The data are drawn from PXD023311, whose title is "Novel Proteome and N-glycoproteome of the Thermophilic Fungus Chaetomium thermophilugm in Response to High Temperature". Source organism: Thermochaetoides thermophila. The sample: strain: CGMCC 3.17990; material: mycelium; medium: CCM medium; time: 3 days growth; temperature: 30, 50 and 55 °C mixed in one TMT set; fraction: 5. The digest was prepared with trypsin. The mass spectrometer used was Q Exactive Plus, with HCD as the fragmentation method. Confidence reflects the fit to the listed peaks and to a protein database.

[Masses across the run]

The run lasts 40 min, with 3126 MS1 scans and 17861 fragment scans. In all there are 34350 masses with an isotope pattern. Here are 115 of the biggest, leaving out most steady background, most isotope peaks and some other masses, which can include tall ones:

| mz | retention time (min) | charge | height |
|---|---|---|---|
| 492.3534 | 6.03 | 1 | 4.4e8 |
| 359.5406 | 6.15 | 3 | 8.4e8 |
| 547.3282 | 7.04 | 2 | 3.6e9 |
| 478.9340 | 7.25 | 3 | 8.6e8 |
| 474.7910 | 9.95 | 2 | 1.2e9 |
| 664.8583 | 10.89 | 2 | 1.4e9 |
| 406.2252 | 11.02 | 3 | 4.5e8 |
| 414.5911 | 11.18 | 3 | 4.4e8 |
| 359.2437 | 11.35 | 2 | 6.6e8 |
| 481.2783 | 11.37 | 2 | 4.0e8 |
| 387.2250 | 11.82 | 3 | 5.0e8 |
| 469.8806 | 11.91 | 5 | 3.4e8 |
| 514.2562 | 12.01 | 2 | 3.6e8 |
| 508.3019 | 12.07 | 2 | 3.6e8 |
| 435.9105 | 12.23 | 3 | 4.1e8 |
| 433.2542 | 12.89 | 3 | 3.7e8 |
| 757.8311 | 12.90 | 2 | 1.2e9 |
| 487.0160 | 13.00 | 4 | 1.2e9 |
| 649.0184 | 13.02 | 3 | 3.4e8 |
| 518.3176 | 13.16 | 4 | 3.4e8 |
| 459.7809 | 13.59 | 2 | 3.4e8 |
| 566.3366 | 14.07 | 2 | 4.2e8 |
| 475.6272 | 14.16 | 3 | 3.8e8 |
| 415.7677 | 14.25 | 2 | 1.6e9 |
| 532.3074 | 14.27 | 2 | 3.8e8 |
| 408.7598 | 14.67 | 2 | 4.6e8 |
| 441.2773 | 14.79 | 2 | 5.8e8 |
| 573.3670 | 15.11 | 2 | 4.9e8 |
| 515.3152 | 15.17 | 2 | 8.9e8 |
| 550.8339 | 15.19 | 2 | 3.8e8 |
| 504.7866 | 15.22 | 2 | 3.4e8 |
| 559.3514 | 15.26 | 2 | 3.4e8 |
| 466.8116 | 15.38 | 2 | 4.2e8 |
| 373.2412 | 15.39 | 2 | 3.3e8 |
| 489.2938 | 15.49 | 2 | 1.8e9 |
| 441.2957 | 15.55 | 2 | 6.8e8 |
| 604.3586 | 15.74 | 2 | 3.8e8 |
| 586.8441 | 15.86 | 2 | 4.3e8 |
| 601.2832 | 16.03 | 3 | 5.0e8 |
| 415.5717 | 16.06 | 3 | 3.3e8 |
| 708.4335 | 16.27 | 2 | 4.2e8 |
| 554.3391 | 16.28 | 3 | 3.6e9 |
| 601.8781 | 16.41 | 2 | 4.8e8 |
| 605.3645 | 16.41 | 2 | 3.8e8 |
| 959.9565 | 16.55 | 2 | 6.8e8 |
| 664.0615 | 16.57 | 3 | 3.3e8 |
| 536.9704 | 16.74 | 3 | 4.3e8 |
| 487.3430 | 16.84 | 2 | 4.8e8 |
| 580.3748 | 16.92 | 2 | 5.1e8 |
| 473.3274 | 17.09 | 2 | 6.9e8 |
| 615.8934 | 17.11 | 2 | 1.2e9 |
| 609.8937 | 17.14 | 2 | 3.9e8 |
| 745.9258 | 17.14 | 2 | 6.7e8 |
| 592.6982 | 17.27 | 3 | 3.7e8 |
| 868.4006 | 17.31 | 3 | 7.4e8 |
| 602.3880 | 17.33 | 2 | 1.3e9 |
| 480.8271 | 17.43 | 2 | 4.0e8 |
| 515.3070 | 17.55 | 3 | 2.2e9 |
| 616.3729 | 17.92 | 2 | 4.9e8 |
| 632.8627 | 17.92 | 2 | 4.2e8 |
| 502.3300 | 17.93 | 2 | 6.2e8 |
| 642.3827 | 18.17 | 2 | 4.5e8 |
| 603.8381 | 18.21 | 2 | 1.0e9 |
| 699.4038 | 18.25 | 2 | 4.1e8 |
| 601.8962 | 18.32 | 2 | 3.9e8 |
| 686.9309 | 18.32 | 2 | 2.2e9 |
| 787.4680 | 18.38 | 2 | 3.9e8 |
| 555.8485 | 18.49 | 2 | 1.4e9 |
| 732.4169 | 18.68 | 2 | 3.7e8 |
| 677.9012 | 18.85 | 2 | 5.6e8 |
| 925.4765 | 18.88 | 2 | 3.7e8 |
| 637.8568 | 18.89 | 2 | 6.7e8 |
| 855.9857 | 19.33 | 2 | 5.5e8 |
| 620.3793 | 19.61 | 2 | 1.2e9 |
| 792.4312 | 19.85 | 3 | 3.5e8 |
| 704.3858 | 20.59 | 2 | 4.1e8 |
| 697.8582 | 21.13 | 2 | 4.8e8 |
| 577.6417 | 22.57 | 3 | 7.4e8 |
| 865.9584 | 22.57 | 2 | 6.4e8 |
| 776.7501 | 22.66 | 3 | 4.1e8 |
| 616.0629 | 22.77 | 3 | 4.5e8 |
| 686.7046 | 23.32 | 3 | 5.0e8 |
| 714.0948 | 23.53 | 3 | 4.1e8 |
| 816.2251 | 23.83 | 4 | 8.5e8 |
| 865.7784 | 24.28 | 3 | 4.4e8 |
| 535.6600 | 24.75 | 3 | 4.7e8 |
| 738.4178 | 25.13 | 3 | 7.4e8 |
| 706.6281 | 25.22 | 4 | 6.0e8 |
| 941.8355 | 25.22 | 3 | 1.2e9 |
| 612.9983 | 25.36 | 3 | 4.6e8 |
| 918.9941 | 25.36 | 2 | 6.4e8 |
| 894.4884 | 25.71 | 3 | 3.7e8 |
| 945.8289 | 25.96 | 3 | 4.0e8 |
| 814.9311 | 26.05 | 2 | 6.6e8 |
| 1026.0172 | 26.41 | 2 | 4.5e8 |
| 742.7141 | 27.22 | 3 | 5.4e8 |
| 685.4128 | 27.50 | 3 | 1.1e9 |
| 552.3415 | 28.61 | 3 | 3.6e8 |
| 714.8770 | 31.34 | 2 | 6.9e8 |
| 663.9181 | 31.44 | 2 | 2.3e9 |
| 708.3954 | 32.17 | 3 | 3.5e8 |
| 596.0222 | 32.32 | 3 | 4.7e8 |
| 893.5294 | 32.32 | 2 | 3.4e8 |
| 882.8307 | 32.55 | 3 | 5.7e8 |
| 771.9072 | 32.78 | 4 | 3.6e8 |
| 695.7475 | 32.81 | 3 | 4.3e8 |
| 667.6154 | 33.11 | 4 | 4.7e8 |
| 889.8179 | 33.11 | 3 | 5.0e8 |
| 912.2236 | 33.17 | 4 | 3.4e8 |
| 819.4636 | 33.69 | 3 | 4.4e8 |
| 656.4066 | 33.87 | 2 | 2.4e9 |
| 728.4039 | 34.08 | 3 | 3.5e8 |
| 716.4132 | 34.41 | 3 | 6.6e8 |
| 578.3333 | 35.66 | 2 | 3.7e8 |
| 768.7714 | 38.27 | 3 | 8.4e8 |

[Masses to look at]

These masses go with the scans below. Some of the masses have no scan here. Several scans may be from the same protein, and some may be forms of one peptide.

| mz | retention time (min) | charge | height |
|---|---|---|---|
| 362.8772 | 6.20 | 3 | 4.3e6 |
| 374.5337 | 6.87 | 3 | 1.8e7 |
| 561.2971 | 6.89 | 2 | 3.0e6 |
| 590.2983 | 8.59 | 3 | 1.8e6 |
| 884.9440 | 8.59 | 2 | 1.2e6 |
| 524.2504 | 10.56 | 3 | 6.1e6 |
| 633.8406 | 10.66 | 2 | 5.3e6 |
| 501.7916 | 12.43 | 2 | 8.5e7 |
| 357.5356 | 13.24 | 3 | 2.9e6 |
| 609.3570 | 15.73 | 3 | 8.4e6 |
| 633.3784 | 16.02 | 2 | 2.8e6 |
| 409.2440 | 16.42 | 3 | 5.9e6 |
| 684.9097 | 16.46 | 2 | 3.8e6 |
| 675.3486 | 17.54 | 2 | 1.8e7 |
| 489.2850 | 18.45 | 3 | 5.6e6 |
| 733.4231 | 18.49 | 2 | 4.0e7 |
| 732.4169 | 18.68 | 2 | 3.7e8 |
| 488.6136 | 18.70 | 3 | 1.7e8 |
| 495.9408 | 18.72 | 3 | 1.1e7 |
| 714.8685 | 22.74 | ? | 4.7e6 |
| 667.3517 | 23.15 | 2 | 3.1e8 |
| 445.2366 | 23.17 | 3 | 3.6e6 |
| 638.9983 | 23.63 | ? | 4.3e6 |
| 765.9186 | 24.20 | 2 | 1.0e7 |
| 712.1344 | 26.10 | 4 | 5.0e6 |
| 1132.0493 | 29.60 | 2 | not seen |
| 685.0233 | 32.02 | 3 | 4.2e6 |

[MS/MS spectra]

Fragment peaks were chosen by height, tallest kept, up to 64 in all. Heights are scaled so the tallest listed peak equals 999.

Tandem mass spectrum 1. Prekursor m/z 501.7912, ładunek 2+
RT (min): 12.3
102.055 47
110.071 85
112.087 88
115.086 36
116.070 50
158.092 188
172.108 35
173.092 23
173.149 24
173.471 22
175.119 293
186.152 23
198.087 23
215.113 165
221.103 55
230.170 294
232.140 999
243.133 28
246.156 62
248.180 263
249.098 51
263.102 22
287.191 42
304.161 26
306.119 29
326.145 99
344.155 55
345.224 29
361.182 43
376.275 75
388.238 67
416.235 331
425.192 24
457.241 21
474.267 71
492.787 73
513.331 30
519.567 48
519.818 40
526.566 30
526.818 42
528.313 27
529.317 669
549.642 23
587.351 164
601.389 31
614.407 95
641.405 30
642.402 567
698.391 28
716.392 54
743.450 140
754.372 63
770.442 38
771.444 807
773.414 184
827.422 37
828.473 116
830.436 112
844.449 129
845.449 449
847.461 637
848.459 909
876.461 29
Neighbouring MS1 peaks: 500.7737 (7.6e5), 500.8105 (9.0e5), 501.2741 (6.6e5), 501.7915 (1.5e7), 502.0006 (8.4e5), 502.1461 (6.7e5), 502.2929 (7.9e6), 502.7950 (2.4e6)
Explained peaks:
y1 175.12
y2 232.14
y3 361.18
y4 474.27
y5 587.35
y6 716.39
b1 287.19
b2 416.24
b3 529.32
b4 642.40
b5 771.44
b6 828.47
y1-NH3 158.09
y2-NH3 215.11
y3-NH3 344.16
y4-NH3 457.24
a2 388.24
a4 614.41
a5 743.45
p-H2O²⁺ 492.79
int. EI 243.13
Imm-E 102.06
Imm-R-NH3 112.09
whole tag 230.17
Match: [TMT6plex]-GEIIEGR
Certainty: 90%

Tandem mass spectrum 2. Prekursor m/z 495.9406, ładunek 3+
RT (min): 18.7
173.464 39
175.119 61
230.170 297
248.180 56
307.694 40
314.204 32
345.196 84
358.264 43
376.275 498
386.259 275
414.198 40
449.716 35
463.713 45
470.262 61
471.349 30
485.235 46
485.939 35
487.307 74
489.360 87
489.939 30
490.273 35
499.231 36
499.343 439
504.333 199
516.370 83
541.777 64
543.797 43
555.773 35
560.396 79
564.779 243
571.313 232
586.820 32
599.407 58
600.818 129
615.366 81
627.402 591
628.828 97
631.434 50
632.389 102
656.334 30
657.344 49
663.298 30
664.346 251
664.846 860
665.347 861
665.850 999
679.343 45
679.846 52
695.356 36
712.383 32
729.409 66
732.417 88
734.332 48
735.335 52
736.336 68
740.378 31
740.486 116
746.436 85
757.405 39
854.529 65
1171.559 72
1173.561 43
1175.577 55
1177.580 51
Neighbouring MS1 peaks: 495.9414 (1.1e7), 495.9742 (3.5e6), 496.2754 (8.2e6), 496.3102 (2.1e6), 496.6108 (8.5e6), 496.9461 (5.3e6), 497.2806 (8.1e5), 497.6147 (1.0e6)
Explained peaks: nothing assigned
Match: none found

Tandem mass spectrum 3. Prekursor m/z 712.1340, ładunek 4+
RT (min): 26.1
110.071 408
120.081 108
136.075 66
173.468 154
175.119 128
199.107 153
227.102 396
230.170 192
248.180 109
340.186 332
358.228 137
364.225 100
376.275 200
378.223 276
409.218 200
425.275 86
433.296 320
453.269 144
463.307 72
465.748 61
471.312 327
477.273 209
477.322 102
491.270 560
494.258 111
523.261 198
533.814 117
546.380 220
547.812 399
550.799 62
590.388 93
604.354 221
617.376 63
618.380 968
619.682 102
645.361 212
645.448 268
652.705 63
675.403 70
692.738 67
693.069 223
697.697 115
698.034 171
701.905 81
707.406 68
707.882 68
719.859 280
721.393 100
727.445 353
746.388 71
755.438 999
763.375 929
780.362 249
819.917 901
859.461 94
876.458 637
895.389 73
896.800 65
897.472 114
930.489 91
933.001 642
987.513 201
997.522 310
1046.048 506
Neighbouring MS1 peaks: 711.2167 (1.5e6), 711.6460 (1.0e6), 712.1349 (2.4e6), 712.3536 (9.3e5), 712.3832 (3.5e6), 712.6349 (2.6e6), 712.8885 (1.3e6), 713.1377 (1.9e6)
Explained peaks:
y1 175.12
y3 409.22
y4 523.26
y7 780.36
y8 895.39
y11²⁺ 719.86
y12²⁺ 763.38
y13²⁺ 819.92
y14²⁺ 876.46
y15²⁺ 933.00
y16²⁺ 997.52
y17²⁺ 1046.05
y17³⁺ 697.70
b1 358.23
b2 471.31
b3 618.38
b4 755.44
b4²⁺ 378.22
b6²⁺ 491.27
b7²⁺ 547.81
b8²⁺ 604.35
a3 590.39
a4 727.45
p-NH3⁴⁺ 707.88
int. PE-CO 199.11
int. PE 227.10
int. PEL 340.19
int. PELL 453.27
Imm-H 110.07
Imm-F 120.08
Imm-Y 136.08
whole tag 230.17
y17³⁺ isotope 698.03
Match: [TMT6plex]-QLFHPELLISGK[TMT6plex]EDAAN[Deamidated]NYAR
Certainty: 90%
Close rivals: [TMT6plex]-QLFHPELLISGK[TMT6plex]EDAANN[Deamidated]YAR 5%

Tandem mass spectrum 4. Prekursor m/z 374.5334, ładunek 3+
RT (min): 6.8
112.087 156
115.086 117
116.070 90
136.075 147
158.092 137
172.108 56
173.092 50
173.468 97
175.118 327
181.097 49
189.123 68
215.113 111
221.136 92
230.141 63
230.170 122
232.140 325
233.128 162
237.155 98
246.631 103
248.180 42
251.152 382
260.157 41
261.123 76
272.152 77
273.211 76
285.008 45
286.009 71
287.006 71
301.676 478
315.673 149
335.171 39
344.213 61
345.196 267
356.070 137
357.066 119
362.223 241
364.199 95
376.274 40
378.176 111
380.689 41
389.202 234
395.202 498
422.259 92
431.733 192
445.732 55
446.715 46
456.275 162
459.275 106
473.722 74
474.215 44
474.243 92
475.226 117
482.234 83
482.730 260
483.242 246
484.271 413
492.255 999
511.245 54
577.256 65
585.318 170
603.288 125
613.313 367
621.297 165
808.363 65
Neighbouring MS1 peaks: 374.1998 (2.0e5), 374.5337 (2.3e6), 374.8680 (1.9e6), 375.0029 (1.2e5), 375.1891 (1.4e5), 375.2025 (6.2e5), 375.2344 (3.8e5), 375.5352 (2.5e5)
Explained peaks:
y1 175.12
y2 232.14
y3 395.20
y4 492.26
y4²⁺ 246.63
y5 621.30
y6²⁺ 389.20
b1 345.20
b2²⁺ 251.15
b3²⁺ 315.67
b4²⁺ 364.20
b5²⁺ 445.73
b6²⁺ 474.24
y1-NH3 158.09
y2-NH3 215.11
y3-NH3 378.18
y4-NH3 475.23
y5-H2O 603.29
y6-NH3²⁺ 380.69
b2-NH3 484.27
b3-NH3 613.31
int. PY-CO 233.13
int. PY 261.12
Imm-R-NH3 112.09
Imm-Y 136.08
whole tag 230.17
Match: [TMT6plex]-DREPYGR
Certainty: 99%

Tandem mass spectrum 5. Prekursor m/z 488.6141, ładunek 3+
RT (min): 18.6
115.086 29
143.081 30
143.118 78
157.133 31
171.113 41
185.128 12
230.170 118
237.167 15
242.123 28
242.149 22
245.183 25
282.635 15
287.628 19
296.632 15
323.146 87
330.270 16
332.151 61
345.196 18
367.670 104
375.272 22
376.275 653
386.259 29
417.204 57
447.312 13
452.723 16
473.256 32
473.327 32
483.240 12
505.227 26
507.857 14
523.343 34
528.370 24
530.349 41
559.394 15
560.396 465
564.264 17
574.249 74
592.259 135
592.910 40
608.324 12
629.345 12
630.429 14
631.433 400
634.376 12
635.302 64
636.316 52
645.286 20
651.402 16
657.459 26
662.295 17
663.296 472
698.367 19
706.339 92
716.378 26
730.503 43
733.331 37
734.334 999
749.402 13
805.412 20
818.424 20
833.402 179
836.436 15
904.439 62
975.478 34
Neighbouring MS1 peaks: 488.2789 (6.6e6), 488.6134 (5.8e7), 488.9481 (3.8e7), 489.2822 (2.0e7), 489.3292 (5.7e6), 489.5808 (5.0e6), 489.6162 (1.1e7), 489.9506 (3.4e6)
Explained peaks:
y1 376.28
y2²⁺ 245.18
y3 560.40
y4 631.43
y5 730.50
b1 345.20
b2 505.23
b3 592.26
b4 663.30
b5 734.33
b6 833.40
b7 904.44
b8 975.48
b3-H2O 574.25
b4-H2O 645.29
a3 564.26
a4 635.30
a5 706.34
a6 805.41
int. AA-CO 115.09
int. AA 143.08
int. AV-CO 143.12
int. AL-CO 157.13
int. AV 171.11
int. AL 185.13
int. AAV 242.15
whole tag 230.17
Match: [TMT6plex]-DC[Carbamidomethyl]SAAVAALK[TMT6plex]
Certainty: 99%

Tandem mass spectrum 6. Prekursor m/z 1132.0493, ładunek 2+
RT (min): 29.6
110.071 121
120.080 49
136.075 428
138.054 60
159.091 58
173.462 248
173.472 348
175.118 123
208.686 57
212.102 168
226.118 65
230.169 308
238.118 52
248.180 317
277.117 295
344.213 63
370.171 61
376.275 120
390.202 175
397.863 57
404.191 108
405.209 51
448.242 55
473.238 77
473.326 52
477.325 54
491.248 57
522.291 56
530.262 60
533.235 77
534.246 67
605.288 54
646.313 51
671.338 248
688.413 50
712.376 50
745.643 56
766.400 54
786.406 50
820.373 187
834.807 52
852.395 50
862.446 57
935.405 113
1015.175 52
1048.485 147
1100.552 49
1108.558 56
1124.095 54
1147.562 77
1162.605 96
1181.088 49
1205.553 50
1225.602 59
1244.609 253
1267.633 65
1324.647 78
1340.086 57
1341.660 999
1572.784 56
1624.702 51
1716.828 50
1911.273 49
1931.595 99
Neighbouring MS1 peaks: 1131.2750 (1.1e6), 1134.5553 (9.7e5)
Explained peaks:
y1 175.12
y3 405.21
y4 534.25
y5 605.29
y7 820.37
y8 935.41
y9 1048.49
y10 1147.56
y11 1244.61
y12 1341.66
y12²⁺ 671.34
b2 277.12
b3 390.20
b4 491.25
y12-NH3 1324.65
b4-H2O 473.24
b5-H2O 530.26
int. PN 212.10
int. TGPN 370.17
int. PPVLD 522.29
Imm-Y 136.08
Match: [Acetyl]-AYLTGPNYPPVLDNTAETER
Certainty: 99%

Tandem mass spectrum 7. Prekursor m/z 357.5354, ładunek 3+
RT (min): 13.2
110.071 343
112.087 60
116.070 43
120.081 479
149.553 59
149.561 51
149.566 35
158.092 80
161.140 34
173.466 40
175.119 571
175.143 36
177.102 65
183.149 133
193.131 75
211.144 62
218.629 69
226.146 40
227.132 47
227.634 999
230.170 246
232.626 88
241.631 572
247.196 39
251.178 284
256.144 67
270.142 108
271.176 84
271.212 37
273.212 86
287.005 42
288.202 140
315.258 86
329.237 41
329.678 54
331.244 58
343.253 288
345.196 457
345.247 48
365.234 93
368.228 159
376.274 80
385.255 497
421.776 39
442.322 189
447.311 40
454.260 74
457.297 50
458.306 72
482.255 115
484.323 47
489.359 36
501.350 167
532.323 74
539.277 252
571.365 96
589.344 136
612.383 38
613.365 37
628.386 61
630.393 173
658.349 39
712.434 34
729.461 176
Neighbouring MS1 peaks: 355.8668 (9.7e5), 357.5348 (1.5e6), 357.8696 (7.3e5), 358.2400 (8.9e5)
Explained peaks:
y1 175.12
y2 288.20
y3 385.26
y3²⁺ 193.13
y4 532.32
y5 589.34
b1 345.20
b2 482.26
b2²⁺ 241.63
b3 539.28
b3²⁺ 270.14
y1-NH3 158.09
y2-NH3 271.18
y3-NH3 368.23
b2-H2O²⁺ 232.63
a2 454.26
int. PL-CO 183.15
int. PL 211.14
Imm-H 110.07
Imm-R-NH3 112.09
Imm-F 120.08
whole tag 230.17
Match: [TMT6plex]-DHGFPLR
Certainty: 99%

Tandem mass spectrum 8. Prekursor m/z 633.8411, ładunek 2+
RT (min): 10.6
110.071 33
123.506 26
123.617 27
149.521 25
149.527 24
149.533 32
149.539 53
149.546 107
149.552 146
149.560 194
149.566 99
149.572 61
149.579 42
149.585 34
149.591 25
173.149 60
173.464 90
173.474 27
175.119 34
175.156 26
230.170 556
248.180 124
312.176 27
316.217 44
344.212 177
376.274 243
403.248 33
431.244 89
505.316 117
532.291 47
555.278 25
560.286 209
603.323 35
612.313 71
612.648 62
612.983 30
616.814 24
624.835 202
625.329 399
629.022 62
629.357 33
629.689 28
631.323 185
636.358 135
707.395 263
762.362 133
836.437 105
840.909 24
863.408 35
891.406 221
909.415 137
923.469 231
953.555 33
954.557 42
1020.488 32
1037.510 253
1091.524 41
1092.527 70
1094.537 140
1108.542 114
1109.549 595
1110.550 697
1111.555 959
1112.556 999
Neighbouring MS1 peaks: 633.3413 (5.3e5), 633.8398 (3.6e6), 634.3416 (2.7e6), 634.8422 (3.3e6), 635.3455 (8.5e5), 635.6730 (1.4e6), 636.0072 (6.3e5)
Explained peaks:
y1 376.27
y2 505.32
y3 636.36
y4 707.40
y5 836.44
y6 923.47
b1 344.21
b2 431.24
b3 560.29
b4 631.32
b5 762.36
b6 891.41
a1 316.22
a2 403.25
a3 532.29
a6 863.41
p-H2O²⁺ 624.84
p-NH3²⁺ 625.33
whole tag 230.17
Match: [TMT6plex]-NSEAMEK[TMT6plex]
Certainty: 99%

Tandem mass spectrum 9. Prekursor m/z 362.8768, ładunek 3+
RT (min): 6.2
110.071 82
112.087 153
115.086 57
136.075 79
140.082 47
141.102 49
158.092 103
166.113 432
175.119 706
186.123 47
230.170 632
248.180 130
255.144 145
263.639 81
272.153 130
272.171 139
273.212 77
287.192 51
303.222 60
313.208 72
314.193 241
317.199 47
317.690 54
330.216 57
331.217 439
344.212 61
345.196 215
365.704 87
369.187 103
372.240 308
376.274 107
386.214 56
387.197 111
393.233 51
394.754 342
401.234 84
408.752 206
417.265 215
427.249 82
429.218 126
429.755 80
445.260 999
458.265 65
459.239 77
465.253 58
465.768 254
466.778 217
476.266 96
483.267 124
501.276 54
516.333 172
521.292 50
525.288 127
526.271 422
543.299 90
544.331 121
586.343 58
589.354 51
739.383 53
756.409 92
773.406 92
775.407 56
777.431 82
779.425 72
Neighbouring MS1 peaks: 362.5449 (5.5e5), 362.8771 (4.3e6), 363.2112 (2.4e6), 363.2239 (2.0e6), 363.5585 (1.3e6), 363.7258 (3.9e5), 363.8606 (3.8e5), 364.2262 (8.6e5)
Explained peaks:
y1 175.12
y2²⁺ 166.11
y4 543.30
y4²⁺ 272.15
b1 331.22
b2 445.26
b3 544.33
b5 756.41
y1-NH3 158.09
y2-H2O 313.21
y2-NH3 314.19
y3-NH3 429.22
y4-H2O 525.29
y4-NH3 526.27
y4-NH3²⁺ 263.64
b2-H2O 427.25
b5-NH3 739.38
a1 303.22
a2 417.27
a3 516.33
int. PDR 369.19
Imm-R-NH3 112.09
whole tag 230.17
Match: [TMT6plex]-TNVPDRR
Certainty: 98%

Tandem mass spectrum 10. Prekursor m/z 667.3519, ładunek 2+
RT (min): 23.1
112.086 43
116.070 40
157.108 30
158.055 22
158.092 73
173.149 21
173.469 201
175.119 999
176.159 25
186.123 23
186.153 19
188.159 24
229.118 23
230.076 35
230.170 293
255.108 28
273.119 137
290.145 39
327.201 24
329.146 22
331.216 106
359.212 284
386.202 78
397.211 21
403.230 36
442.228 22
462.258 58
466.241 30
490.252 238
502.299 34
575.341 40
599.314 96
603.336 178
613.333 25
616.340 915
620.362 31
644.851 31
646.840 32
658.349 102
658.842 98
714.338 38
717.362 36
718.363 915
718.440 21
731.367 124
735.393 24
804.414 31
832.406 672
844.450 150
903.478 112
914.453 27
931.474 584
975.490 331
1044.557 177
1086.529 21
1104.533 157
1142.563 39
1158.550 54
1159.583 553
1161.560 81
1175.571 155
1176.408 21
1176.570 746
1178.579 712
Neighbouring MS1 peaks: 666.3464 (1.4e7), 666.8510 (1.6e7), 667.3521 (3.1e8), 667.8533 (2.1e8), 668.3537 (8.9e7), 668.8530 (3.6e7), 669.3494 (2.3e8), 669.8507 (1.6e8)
Explained peaks:
y1 175.12
y2 290.15
y3 403.23
y4 502.30
y5 616.34
y6 731.37
y7 844.45
y8 975.49
b1 359.21
b2 490.25
b3 603.34
b4 718.36
b5 832.41
b6 931.47
b7 1044.56
b8 1159.58
y1-H2O 157.11
y1-NH3 158.09
y2-NH3 273.12
y3-NH3 386.20
y5-NH3 599.31
y6-NH3 714.34
b6-NH3 914.45
b8-NH3 1142.56
a1 331.22
a2 462.26
a3 575.34
a5 804.41
a6 903.48
p-H2O²⁺ 658.35
p-NH3²⁺ 658.84
int. ID 229.12
int. DN 230.08
int. NVI 327.20
int. DNV 329.15
int. IDNV 442.23
Imm-R-NH3 112.09
whole tag 230.17
Match: [TMT6plex]-EMIDNVIDR
Certainty: 99%

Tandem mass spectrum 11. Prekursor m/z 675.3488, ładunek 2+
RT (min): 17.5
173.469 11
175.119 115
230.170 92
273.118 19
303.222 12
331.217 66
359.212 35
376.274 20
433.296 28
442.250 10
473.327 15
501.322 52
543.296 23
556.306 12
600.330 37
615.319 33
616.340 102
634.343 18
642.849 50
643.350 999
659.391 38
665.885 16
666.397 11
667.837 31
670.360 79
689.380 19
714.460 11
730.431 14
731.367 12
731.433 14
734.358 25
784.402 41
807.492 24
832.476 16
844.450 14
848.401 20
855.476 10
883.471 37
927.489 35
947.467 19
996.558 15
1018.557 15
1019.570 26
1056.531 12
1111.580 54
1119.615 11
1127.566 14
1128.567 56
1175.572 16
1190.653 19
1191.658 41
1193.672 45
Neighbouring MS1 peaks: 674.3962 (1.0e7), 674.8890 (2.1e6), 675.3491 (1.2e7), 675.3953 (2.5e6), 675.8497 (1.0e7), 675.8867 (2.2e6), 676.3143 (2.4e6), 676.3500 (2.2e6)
Against scan 10, the neutral mass is about 15.99 Da heavier. Shared peaks include scan 10's b1, y1, y5, y6 and y7. Moved by the same mass: scan 10's b4 to 734.36, b5 to 848.40, b6 to 947.47, b8 to 1175.57.
Explained peaks:
y1 175.12
y5 616.34
y6 731.37
y7 844.45
b1 359.21
b4 734.36
b5 848.40
b6 947.47
b8 1175.57
y2-NH3 273.12
y8-CH4SO 927.49
b2-CH4SO 442.25
b4-CH4SO 670.36
b5-CH4SO 784.40
b6-CH4SO 883.47
b7-CH4SO 996.56
b8-CH4SO 1111.58
a1 331.22
p-CH4SO²⁺ 643.35
whole tag 230.17
Match: [TMT6plex]-EM[Oxidation]IDNVIDR
Certainty: 99%

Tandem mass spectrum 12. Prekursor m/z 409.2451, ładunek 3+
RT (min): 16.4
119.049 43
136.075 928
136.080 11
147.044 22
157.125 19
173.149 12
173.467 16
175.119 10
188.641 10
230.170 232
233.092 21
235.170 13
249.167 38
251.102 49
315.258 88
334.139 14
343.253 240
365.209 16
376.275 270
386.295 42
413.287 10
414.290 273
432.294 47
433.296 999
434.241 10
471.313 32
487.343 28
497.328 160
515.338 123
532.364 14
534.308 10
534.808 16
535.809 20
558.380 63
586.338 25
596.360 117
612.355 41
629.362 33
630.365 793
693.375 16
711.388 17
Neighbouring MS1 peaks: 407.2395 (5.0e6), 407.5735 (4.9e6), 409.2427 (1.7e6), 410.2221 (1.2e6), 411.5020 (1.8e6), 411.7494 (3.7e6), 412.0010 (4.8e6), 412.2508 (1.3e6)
Explained peaks:
y1 376.28
y1²⁺ 188.64
y2 433.30
y3 596.36
y4 711.39
b1 343.25
b2 414.29
b3 515.34
b4 630.37
y4-H2O 693.38
b3-H2O 497.33
b4-H2O 612.36
a1 315.26
a2 386.30
a3 487.34
Imm-Y 136.08
whole tag 230.17
Match: [TMT6plex]-LATDYGK[TMT6plex]
Certainty: 99%

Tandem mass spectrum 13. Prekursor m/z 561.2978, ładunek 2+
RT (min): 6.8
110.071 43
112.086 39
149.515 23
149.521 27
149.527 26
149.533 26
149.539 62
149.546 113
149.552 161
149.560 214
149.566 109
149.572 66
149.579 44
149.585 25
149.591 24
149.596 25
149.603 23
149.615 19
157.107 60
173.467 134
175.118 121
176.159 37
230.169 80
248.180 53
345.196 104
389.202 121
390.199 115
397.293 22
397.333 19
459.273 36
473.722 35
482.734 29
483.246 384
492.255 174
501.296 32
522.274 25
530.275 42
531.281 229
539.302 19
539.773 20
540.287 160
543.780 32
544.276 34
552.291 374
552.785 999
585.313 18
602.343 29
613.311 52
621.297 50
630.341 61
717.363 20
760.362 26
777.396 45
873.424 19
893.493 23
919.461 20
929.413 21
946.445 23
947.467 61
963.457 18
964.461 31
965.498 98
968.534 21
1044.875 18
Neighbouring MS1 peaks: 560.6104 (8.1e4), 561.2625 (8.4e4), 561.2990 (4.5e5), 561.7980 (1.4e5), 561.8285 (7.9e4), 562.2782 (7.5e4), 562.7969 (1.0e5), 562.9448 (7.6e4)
Same neutral mass as scan 4, at another charge and at about the same time. Recurring here: that scan's b1, y1, y4, y5 and y6²⁺.
Explained peaks:
y1 175.12
y4 492.26
y5 621.30
y6 777.40
y6²⁺ 389.20
b1 345.20
b2 501.30
b3 630.34
b6 947.47
y1-H2O 157.11
b3-NH3 613.31
b5-NH3 873.42
a3 602.34
p-H2O²⁺ 552.29
p-NH3²⁺ 552.79
Imm-R-NH3 112.09
whole tag 230.17
Match: [TMT6plex]-DREPYGR
Certainty: 75%

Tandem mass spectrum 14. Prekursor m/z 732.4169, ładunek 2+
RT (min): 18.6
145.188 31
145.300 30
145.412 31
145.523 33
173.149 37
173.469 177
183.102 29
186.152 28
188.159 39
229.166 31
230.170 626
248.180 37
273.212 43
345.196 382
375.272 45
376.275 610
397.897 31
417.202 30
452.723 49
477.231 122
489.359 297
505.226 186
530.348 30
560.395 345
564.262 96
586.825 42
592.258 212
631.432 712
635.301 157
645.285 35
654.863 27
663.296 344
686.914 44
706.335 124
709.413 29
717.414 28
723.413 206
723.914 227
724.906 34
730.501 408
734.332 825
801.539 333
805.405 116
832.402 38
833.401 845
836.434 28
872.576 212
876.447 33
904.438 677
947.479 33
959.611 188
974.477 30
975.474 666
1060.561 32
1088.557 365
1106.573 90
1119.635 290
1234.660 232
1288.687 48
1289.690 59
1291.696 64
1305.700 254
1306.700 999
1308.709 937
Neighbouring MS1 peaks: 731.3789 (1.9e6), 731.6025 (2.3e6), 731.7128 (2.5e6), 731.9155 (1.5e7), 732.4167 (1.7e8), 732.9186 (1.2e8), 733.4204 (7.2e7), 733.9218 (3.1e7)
The same neutral mass as scan 5, in a different charge state and at about the same time. Shared peaks include scan 5's b5, b6, b7, b8, y1, y3, y4 and y5.
Explained peaks:
y1 376.28
y2 489.36
y3 560.40
y4 631.43
y5 730.50
y6 801.54
y7 872.58
y8 959.61
y9 1119.64
b1 345.20
b2 505.23
b3 592.26
b4 663.30
b5 734.33
b6 833.40
b7 904.44
b8 975.47
b9 1088.56
b4-H2O 645.29
a2 477.23
a3 564.26
a4 635.30
a5 706.34
a6 805.41
a7 876.45
a8 947.48
a9 1060.56
p-H2O²⁺ 723.41
whole tag 230.17
p-H2O²⁺ isotope 723.91
Match: [TMT6plex]-DC[Carbamidomethyl]SAAVAALK[TMT6plex]
Certainty: 99%

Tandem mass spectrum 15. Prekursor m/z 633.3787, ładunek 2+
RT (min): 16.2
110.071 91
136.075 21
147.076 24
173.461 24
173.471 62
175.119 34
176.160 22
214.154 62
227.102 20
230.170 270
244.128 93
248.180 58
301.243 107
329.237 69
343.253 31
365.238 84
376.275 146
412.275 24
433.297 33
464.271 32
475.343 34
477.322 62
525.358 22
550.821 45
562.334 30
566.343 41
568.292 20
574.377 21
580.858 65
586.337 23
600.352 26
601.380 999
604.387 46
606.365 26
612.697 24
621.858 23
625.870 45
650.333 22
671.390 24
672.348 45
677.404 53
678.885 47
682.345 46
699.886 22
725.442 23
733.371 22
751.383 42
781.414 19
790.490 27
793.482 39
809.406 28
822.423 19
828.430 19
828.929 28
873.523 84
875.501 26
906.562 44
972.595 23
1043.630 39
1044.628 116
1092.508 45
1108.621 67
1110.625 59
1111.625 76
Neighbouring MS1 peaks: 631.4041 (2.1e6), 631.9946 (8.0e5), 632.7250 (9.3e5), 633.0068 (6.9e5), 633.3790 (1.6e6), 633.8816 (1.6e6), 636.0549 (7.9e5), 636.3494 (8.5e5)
Explained peaks:
y1 376.28
y2 477.32
y3 606.37
y4 677.40
y5 790.49
b1 329.24
y6-CH4SO 873.52
b2-CH4SO 412.28
b3-CH4SO 525.36
b5-CH4SO 725.44
a1 301.24
p-CH4SO²⁺ 601.38
whole tag 230.17
Match: [TMT6plex]-VM[Oxidation]LAETK[TMT6plex]
Certainty: 90%

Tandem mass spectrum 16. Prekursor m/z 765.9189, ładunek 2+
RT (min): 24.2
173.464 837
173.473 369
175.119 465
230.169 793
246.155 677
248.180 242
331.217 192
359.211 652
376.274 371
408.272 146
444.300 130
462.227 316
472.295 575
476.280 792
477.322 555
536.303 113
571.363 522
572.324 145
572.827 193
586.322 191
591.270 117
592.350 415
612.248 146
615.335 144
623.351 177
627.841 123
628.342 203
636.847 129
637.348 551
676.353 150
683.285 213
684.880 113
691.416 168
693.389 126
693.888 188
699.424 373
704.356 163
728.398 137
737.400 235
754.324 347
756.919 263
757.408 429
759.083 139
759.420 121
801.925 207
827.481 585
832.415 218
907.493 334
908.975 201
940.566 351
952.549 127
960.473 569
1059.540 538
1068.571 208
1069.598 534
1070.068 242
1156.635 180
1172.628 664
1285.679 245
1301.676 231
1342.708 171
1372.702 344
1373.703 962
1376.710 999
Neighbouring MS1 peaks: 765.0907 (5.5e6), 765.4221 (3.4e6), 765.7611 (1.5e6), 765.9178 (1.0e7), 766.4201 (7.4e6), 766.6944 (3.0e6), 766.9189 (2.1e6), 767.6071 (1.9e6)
Explained peaks:
y1 175.12
y2 246.16
y4 462.23
y5 591.27
y6 704.36
y7 832.42
y8 960.47
y9 1059.54
y10 1172.63
b1 359.21
b2 472.30
b3 571.36
b4 699.42
b5 827.48
b6 940.57
b7 1069.60
b8 1156.64
b9 1285.68
a1 331.22
a2 444.30
p-H2O²⁺ 756.92
p-NH3²⁺ 757.41
whole tag 230.17
Match: [TMT6plex]-ELVQQIESEAR
Certainty: 99%

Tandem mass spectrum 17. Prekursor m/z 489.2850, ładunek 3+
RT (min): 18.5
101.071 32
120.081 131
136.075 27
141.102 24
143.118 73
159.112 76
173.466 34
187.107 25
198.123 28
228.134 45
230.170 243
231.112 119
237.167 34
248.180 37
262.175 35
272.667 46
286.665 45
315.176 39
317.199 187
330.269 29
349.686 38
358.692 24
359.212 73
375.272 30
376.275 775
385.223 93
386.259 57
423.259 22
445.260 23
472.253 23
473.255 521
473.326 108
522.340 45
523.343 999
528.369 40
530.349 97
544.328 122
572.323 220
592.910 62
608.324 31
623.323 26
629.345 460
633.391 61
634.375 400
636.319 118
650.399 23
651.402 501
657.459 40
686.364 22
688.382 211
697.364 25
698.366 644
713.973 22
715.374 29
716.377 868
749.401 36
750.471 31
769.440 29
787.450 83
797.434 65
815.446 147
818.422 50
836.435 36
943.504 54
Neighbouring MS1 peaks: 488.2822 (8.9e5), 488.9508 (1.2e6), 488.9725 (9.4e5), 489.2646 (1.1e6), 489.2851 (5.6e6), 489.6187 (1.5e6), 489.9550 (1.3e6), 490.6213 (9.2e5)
Explained peaks:
y1 376.28
y2 523.34
y2²⁺ 262.18
y3 651.40
y4 750.47
b1 359.21
b2 473.26
b3 572.32
b4 629.35
b5 716.38
b6 815.45
b7 943.50
y3-H2O 633.39
y3-NH3 634.38
b5-H2O 698.37
b6-H2O 797.43
a2 445.26
a3 544.33
a5 688.38
a6 787.45
int. SV-CO 159.11
int. SV 187.11
int. VQ 228.13
Imm-Q 101.07
Imm-F 120.08
whole tag 230.17
Match: [TMT6plex]-ENVGSVQFK[TMT6plex]
Certainty: 99%

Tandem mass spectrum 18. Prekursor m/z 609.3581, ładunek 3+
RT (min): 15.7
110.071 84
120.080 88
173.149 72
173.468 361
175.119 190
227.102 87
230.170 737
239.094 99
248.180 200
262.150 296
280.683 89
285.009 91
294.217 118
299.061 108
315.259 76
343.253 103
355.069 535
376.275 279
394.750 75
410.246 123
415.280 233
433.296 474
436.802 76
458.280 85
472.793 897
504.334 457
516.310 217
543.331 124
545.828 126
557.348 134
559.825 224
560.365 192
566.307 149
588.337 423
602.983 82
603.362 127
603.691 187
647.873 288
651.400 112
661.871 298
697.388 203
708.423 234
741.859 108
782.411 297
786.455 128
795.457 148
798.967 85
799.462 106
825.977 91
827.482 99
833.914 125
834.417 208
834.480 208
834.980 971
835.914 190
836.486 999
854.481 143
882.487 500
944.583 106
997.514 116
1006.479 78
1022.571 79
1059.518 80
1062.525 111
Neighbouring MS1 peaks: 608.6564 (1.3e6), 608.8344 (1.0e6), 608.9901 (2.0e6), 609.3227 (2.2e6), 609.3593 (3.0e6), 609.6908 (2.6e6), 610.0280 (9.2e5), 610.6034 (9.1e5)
Explained peaks:
y1 376.28
y2 433.30
y3 504.33
y4 651.40
y5 708.42
y6 795.46
y7 882.49
y8 997.51
b1²⁺ 294.22
b3²⁺ 415.28
b4 944.58
b4²⁺ 472.79
b5²⁺ 516.31
b6²⁺ 559.83
b7²⁺ 588.34
b8²⁺ 661.87
b9²⁺ 697.39
Imm-F 120.08
whole tag 230.17
Match: [TMT6plex]-K[TMT6plex]IEDSSGFAGK[TMT6plex]
Certainty: 99%

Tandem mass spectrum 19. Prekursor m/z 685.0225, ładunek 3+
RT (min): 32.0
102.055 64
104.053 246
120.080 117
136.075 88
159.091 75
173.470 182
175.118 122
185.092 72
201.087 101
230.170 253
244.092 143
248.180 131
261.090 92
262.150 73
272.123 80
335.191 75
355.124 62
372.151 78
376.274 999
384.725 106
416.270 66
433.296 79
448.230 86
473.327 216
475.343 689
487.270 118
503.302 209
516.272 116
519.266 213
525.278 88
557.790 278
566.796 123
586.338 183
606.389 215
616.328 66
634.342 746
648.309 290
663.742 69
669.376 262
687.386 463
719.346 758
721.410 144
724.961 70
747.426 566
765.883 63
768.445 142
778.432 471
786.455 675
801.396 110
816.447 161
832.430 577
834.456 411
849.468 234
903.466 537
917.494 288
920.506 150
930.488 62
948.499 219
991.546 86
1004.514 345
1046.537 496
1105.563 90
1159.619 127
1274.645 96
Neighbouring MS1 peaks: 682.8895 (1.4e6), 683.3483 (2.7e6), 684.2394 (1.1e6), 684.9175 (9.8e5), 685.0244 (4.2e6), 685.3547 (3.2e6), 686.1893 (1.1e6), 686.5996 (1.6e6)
Explained peaks:
y1 175.12
y2 262.15
y3 448.23
y4 519.27
y5 648.31
y6 719.35
y7 832.43
y8 903.47
y9 1004.51
y10 1105.56
b2 416.27
b3 503.30
b4 634.34
b5 747.43
b6 834.46
b7 948.50
b4-H2O 616.33
b6-H2O 816.45
b7-H2O 930.49
a7 920.51
int. AE 201.09
int. AEA 272.12
Imm-E 102.06
Imm-M 104.05
Imm-W 159.09
whole tag 230.17
Match: [TMT6plex]-SVSMLSNTTAIAEAWSR
Certainty: 99%

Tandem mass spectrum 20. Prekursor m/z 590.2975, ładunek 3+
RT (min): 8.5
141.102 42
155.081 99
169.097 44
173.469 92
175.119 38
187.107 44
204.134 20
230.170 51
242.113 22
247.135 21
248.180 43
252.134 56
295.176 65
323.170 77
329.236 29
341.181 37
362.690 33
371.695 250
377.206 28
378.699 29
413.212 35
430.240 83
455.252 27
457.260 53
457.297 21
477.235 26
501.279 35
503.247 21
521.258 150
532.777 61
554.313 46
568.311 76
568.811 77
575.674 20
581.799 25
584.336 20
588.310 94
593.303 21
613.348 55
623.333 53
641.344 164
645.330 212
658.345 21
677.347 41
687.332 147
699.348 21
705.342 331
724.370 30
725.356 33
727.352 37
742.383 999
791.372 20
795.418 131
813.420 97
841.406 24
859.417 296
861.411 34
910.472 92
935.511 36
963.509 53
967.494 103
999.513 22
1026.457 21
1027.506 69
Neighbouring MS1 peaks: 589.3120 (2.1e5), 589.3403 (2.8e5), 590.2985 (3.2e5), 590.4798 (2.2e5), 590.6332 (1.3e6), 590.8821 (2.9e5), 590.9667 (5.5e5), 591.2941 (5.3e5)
Explained peaks:
y1 175.12
y4 430.24
y5 501.28
y6 588.31
y7 645.33
y7²⁺ 323.17
y8 742.38
y8²⁺ 371.70
y9 813.42
y10 910.47
y11 967.49
y12²⁺ 532.78
b1 377.21
b3 521.26
b5 705.34
b7 859.42
b9 1027.51
y4-NH3 413.21
y8-H2O 724.37
y8-NH3 725.36
y8-H2O²⁺ 362.69
b3-CH4SO 457.26
b3-H2O 503.25
b4-CH4SO 554.31
b5-CH4SO 641.34
b5-H2O 687.33
b7-CH4SO 795.42
b7-H2O 841.41
b9-CH4SO 963.51
a5 677.35
a9 999.51
int. PA-CO 141.10
int. PG 155.08
int. PA 169.10
int. GSP 242.11
int. PGP 252.13
whole tag 230.17
Match: [TMT6plex]-M[Oxidation]GSPSPGPAPGSAPASR
Certainty: 99%

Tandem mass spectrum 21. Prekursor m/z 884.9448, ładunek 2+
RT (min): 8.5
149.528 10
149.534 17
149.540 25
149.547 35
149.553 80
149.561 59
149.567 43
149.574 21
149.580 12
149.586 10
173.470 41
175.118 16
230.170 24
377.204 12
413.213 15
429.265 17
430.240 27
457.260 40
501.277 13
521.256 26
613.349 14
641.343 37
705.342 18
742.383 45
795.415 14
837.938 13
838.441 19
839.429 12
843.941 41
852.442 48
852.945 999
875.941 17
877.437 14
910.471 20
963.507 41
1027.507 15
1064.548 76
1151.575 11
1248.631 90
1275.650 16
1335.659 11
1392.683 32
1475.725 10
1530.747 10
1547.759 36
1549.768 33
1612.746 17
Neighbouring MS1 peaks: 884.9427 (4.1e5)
Same neutral mass as scan 20, at another charge and at about the same time. The peaks in common include scan 20's b3, b5, b9, y1, y4, y5, y8 and y10.
Explained peaks:
y1 175.12
y4 430.24
y5 501.28
y8 742.38
y10 910.47
y12 1064.55
y13 1151.58
y14 1248.63
y15 1335.66
y16 1392.68
b1 377.20
b3 521.26
b5 705.34
b9 1027.51
y4-NH3 413.21
y9-H2O 795.42
b3-CH4SO 457.26
b5-CH4SO 641.34
b9-CH4SO 963.51
b13-CH4SO 1275.65
p-CH4SO²⁺ 852.95
p-H2O²⁺ 875.94
whole tag 230.17
Match: [TMT6plex]-M[Oxidation]GSPSPGPAPGSAPASR
Certainty: 99%

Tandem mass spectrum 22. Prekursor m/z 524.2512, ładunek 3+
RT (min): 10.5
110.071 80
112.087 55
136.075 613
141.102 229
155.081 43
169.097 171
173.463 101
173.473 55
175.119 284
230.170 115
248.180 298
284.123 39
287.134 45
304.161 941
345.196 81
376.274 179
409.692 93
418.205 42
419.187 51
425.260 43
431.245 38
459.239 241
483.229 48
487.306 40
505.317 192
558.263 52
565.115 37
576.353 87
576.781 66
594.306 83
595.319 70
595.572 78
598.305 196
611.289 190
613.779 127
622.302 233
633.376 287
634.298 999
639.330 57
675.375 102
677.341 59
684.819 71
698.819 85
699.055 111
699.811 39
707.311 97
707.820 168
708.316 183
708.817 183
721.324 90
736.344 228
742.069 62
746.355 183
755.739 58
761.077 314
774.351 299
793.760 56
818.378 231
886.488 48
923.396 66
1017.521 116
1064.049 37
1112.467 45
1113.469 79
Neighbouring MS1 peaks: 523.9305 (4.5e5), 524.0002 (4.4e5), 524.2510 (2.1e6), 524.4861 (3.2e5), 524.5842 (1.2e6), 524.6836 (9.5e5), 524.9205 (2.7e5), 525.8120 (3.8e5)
Explained peaks:
y1 175.12
y2 304.16
y3 419.19
y6²⁺ 418.21
y9²⁺ 613.78
b1 345.20
b2 459.24
b3 622.30
b4 736.34
b7²⁺ 576.78
b8²⁺ 634.30
b9²⁺ 698.82
y2-NH3 287.13
y4-NH3 558.26
y5-NH3 721.32
y6-NH3 818.38
y6-NH3²⁺ 409.69
a2 431.25
a3 594.31
Imm-R-NH3 112.09
Imm-Y 136.08
whole tag 230.17
Match: [TMT6plex]-DNYNPYRDER
Certainty: 99%

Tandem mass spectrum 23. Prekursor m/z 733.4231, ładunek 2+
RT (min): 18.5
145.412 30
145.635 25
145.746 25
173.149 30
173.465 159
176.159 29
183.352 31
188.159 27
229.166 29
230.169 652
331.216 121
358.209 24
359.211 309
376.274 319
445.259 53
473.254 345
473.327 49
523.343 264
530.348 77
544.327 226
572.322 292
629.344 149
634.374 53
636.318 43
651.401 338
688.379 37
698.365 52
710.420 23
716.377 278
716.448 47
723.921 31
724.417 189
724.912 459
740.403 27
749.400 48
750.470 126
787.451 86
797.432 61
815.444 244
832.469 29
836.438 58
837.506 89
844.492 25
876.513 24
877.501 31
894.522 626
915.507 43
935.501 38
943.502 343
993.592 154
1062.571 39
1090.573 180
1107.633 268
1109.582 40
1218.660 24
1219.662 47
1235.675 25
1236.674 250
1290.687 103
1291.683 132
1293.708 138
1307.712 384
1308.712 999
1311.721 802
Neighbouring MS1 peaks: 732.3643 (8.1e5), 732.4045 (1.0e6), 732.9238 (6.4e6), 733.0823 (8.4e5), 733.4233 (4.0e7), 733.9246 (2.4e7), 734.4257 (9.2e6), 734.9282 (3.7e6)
Same neutral mass as scan 17, at another charge and at about the same time. Recurring here: that scan's b4, b5, b6, b7, y1, y2, y3 and y4.
Explained peaks:
y1 376.27
y2 523.34
y3 651.40
y4 750.47
y5 837.51
y6 894.52
y7 993.59
y8 1107.63
b1 359.21
b2 473.25
b3 572.32
b4 629.34
b5 716.38
b6 815.44
b7 943.50
b8 1090.57
y3-NH3 634.37
y6-H2O 876.51
y6-NH3 877.50
b5-H2O 698.37
b6-H2O 797.43
a1 331.22
a2 445.26
a3 544.33
a5 688.38
a6 787.45
a7 915.51
a8 1062.57
p-H2O²⁺ 724.42
p-NH3²⁺ 724.91
whole tag 230.17
Match: [TMT6plex]-ENVGSVQFK[TMT6plex]
Certainty: 99%

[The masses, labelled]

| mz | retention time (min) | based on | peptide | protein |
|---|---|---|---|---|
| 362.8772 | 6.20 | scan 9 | [TMT6plex]-TNVPDRR | AMP deaminase (G0RZJ7) |
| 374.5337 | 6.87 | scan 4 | [TMT6plex]-DREPYGR | RRM domain-containing protein (G0SE27) |
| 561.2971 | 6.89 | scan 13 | [TMT6plex]-DREPYGR (uncertain) | RRM domain-containing protein (G0SE27), if the peptide is right |
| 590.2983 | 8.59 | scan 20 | [TMT6plex]-M[Oxidation]GSPSPGPAPGSAPASR | AMP deaminase (G0RZJ7) |
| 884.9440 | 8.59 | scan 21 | [TMT6plex]-M[Oxidation]GSPSPGPAPGSAPASR | AMP deaminase (G0RZJ7) |
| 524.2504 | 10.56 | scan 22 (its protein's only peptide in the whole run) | [TMT6plex]-DNYNPYRDER | K Homology domain-containing protein (G0RYV2) (rests on one peptide) |
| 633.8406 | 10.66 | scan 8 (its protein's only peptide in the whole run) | [TMT6plex]-NSEAMEK[TMT6plex] | Nucleolar protein 56 (G0S2U4) (rests on one peptide) |
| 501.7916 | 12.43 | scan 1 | [TMT6plex]-GEIIEGR | RRM domain-containing protein (G0SE27) |
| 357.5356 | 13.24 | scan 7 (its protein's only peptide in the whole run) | [TMT6plex]-DHGFPLR | Nitrate reductase [NADPH] (G0S2S8) (rests on one peptide) |
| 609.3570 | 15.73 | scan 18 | [TMT6plex]-K[TMT6plex]IEDSSGFAGK[TMT6plex] | RNA helicase (G0SBQ7) |
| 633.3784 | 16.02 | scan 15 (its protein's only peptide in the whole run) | [TMT6plex]-VM[Oxidation]LAETK[TMT6plex] | Protein kinase C-like (G0S7P8) (rests on one peptide) |
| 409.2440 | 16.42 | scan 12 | [TMT6plex]-LATDYGK[TMT6plex] | Tubulin alpha chain (G0SHT4) |
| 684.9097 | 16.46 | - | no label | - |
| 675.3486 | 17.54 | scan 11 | [TMT6plex]-EM[Oxidation]IDNVIDR | Tubulin alpha chain (G0SHT4) |
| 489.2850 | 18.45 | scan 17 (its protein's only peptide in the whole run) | [TMT6plex]-ENVGSVQFK[TMT6plex] | NUP145 (rests on one peptide) |
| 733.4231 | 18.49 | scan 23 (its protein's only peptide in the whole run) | [TMT6plex]-ENVGSVQFK[TMT6plex] | NUP145 (rests on one peptide) |
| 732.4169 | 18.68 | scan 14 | [TMT6plex]-DC[Carbamidomethyl]SAAVAALK[TMT6plex] | Tubulin alpha chain (G0SHT4) |
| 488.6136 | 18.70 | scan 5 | [TMT6plex]-DC[Carbamidomethyl]SAAVAALK[TMT6plex] | Tubulin alpha chain (G0SHT4) |
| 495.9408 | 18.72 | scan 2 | no label | - |
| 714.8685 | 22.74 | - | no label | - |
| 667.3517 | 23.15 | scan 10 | [TMT6plex]-EMIDNVIDR | Tubulin alpha chain (G0SHT4) |
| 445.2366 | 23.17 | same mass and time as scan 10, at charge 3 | [TMT6plex]-EMIDNVIDR | Tubulin alpha chain (G0SHT4) |
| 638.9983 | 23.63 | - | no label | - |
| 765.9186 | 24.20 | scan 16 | [TMT6plex]-ELVQQIESEAR | RNA helicase (G0SBQ7) |
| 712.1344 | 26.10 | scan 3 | [TMT6plex]-QLFHPELLISGK[TMT6plex]EDAAN[Deamidated]NYAR (site uncertain) | Tubulin alpha chain (G0SHT4) |
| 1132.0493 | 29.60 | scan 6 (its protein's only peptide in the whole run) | [Acetyl]-AYLTGPNYPPVLDNTAETER | Glutathione synthetase (G0S540) (rests on one peptide) |
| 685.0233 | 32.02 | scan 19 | [TMT6plex]-SVSMLSNTTAIAEAWSR | Tubulin alpha chain (G0SHT4) |

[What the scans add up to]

- Scans 1 and 4: 2 peptides of RRM domain-containing protein (CTHT_0062190, G0SE27, Chaetomium thermophilum). These scans cover residues 135-141 and 310-316 of its 344 residues. Scan 13 may belong here too.
- Scans 3, 5, 10, 11, 12, 14 and 19: 5 peptides of Tubulin alpha chain (CTHT_0073290, G0SHT4, Chaetomium thermophilum). These scans cover residues 86-106, 114-122, 158-164, 328-337 and 380-396 of its 454 residues.
- Scans 9, 20 and 21: 2 peptides of AMP deaminase (CTHT_0003200, G0RZJ7, Chaetomium thermophilum). These scans cover residues 935-941 and 1015-1031 of its 1142 residues.
- Scans 16 and 18: 2 peptides of RNA helicase (CTHT_0054430, G0SBQ7, Chaetomium thermophilum). These scans cover residues 363-373 and 695-705 of its 709 residues.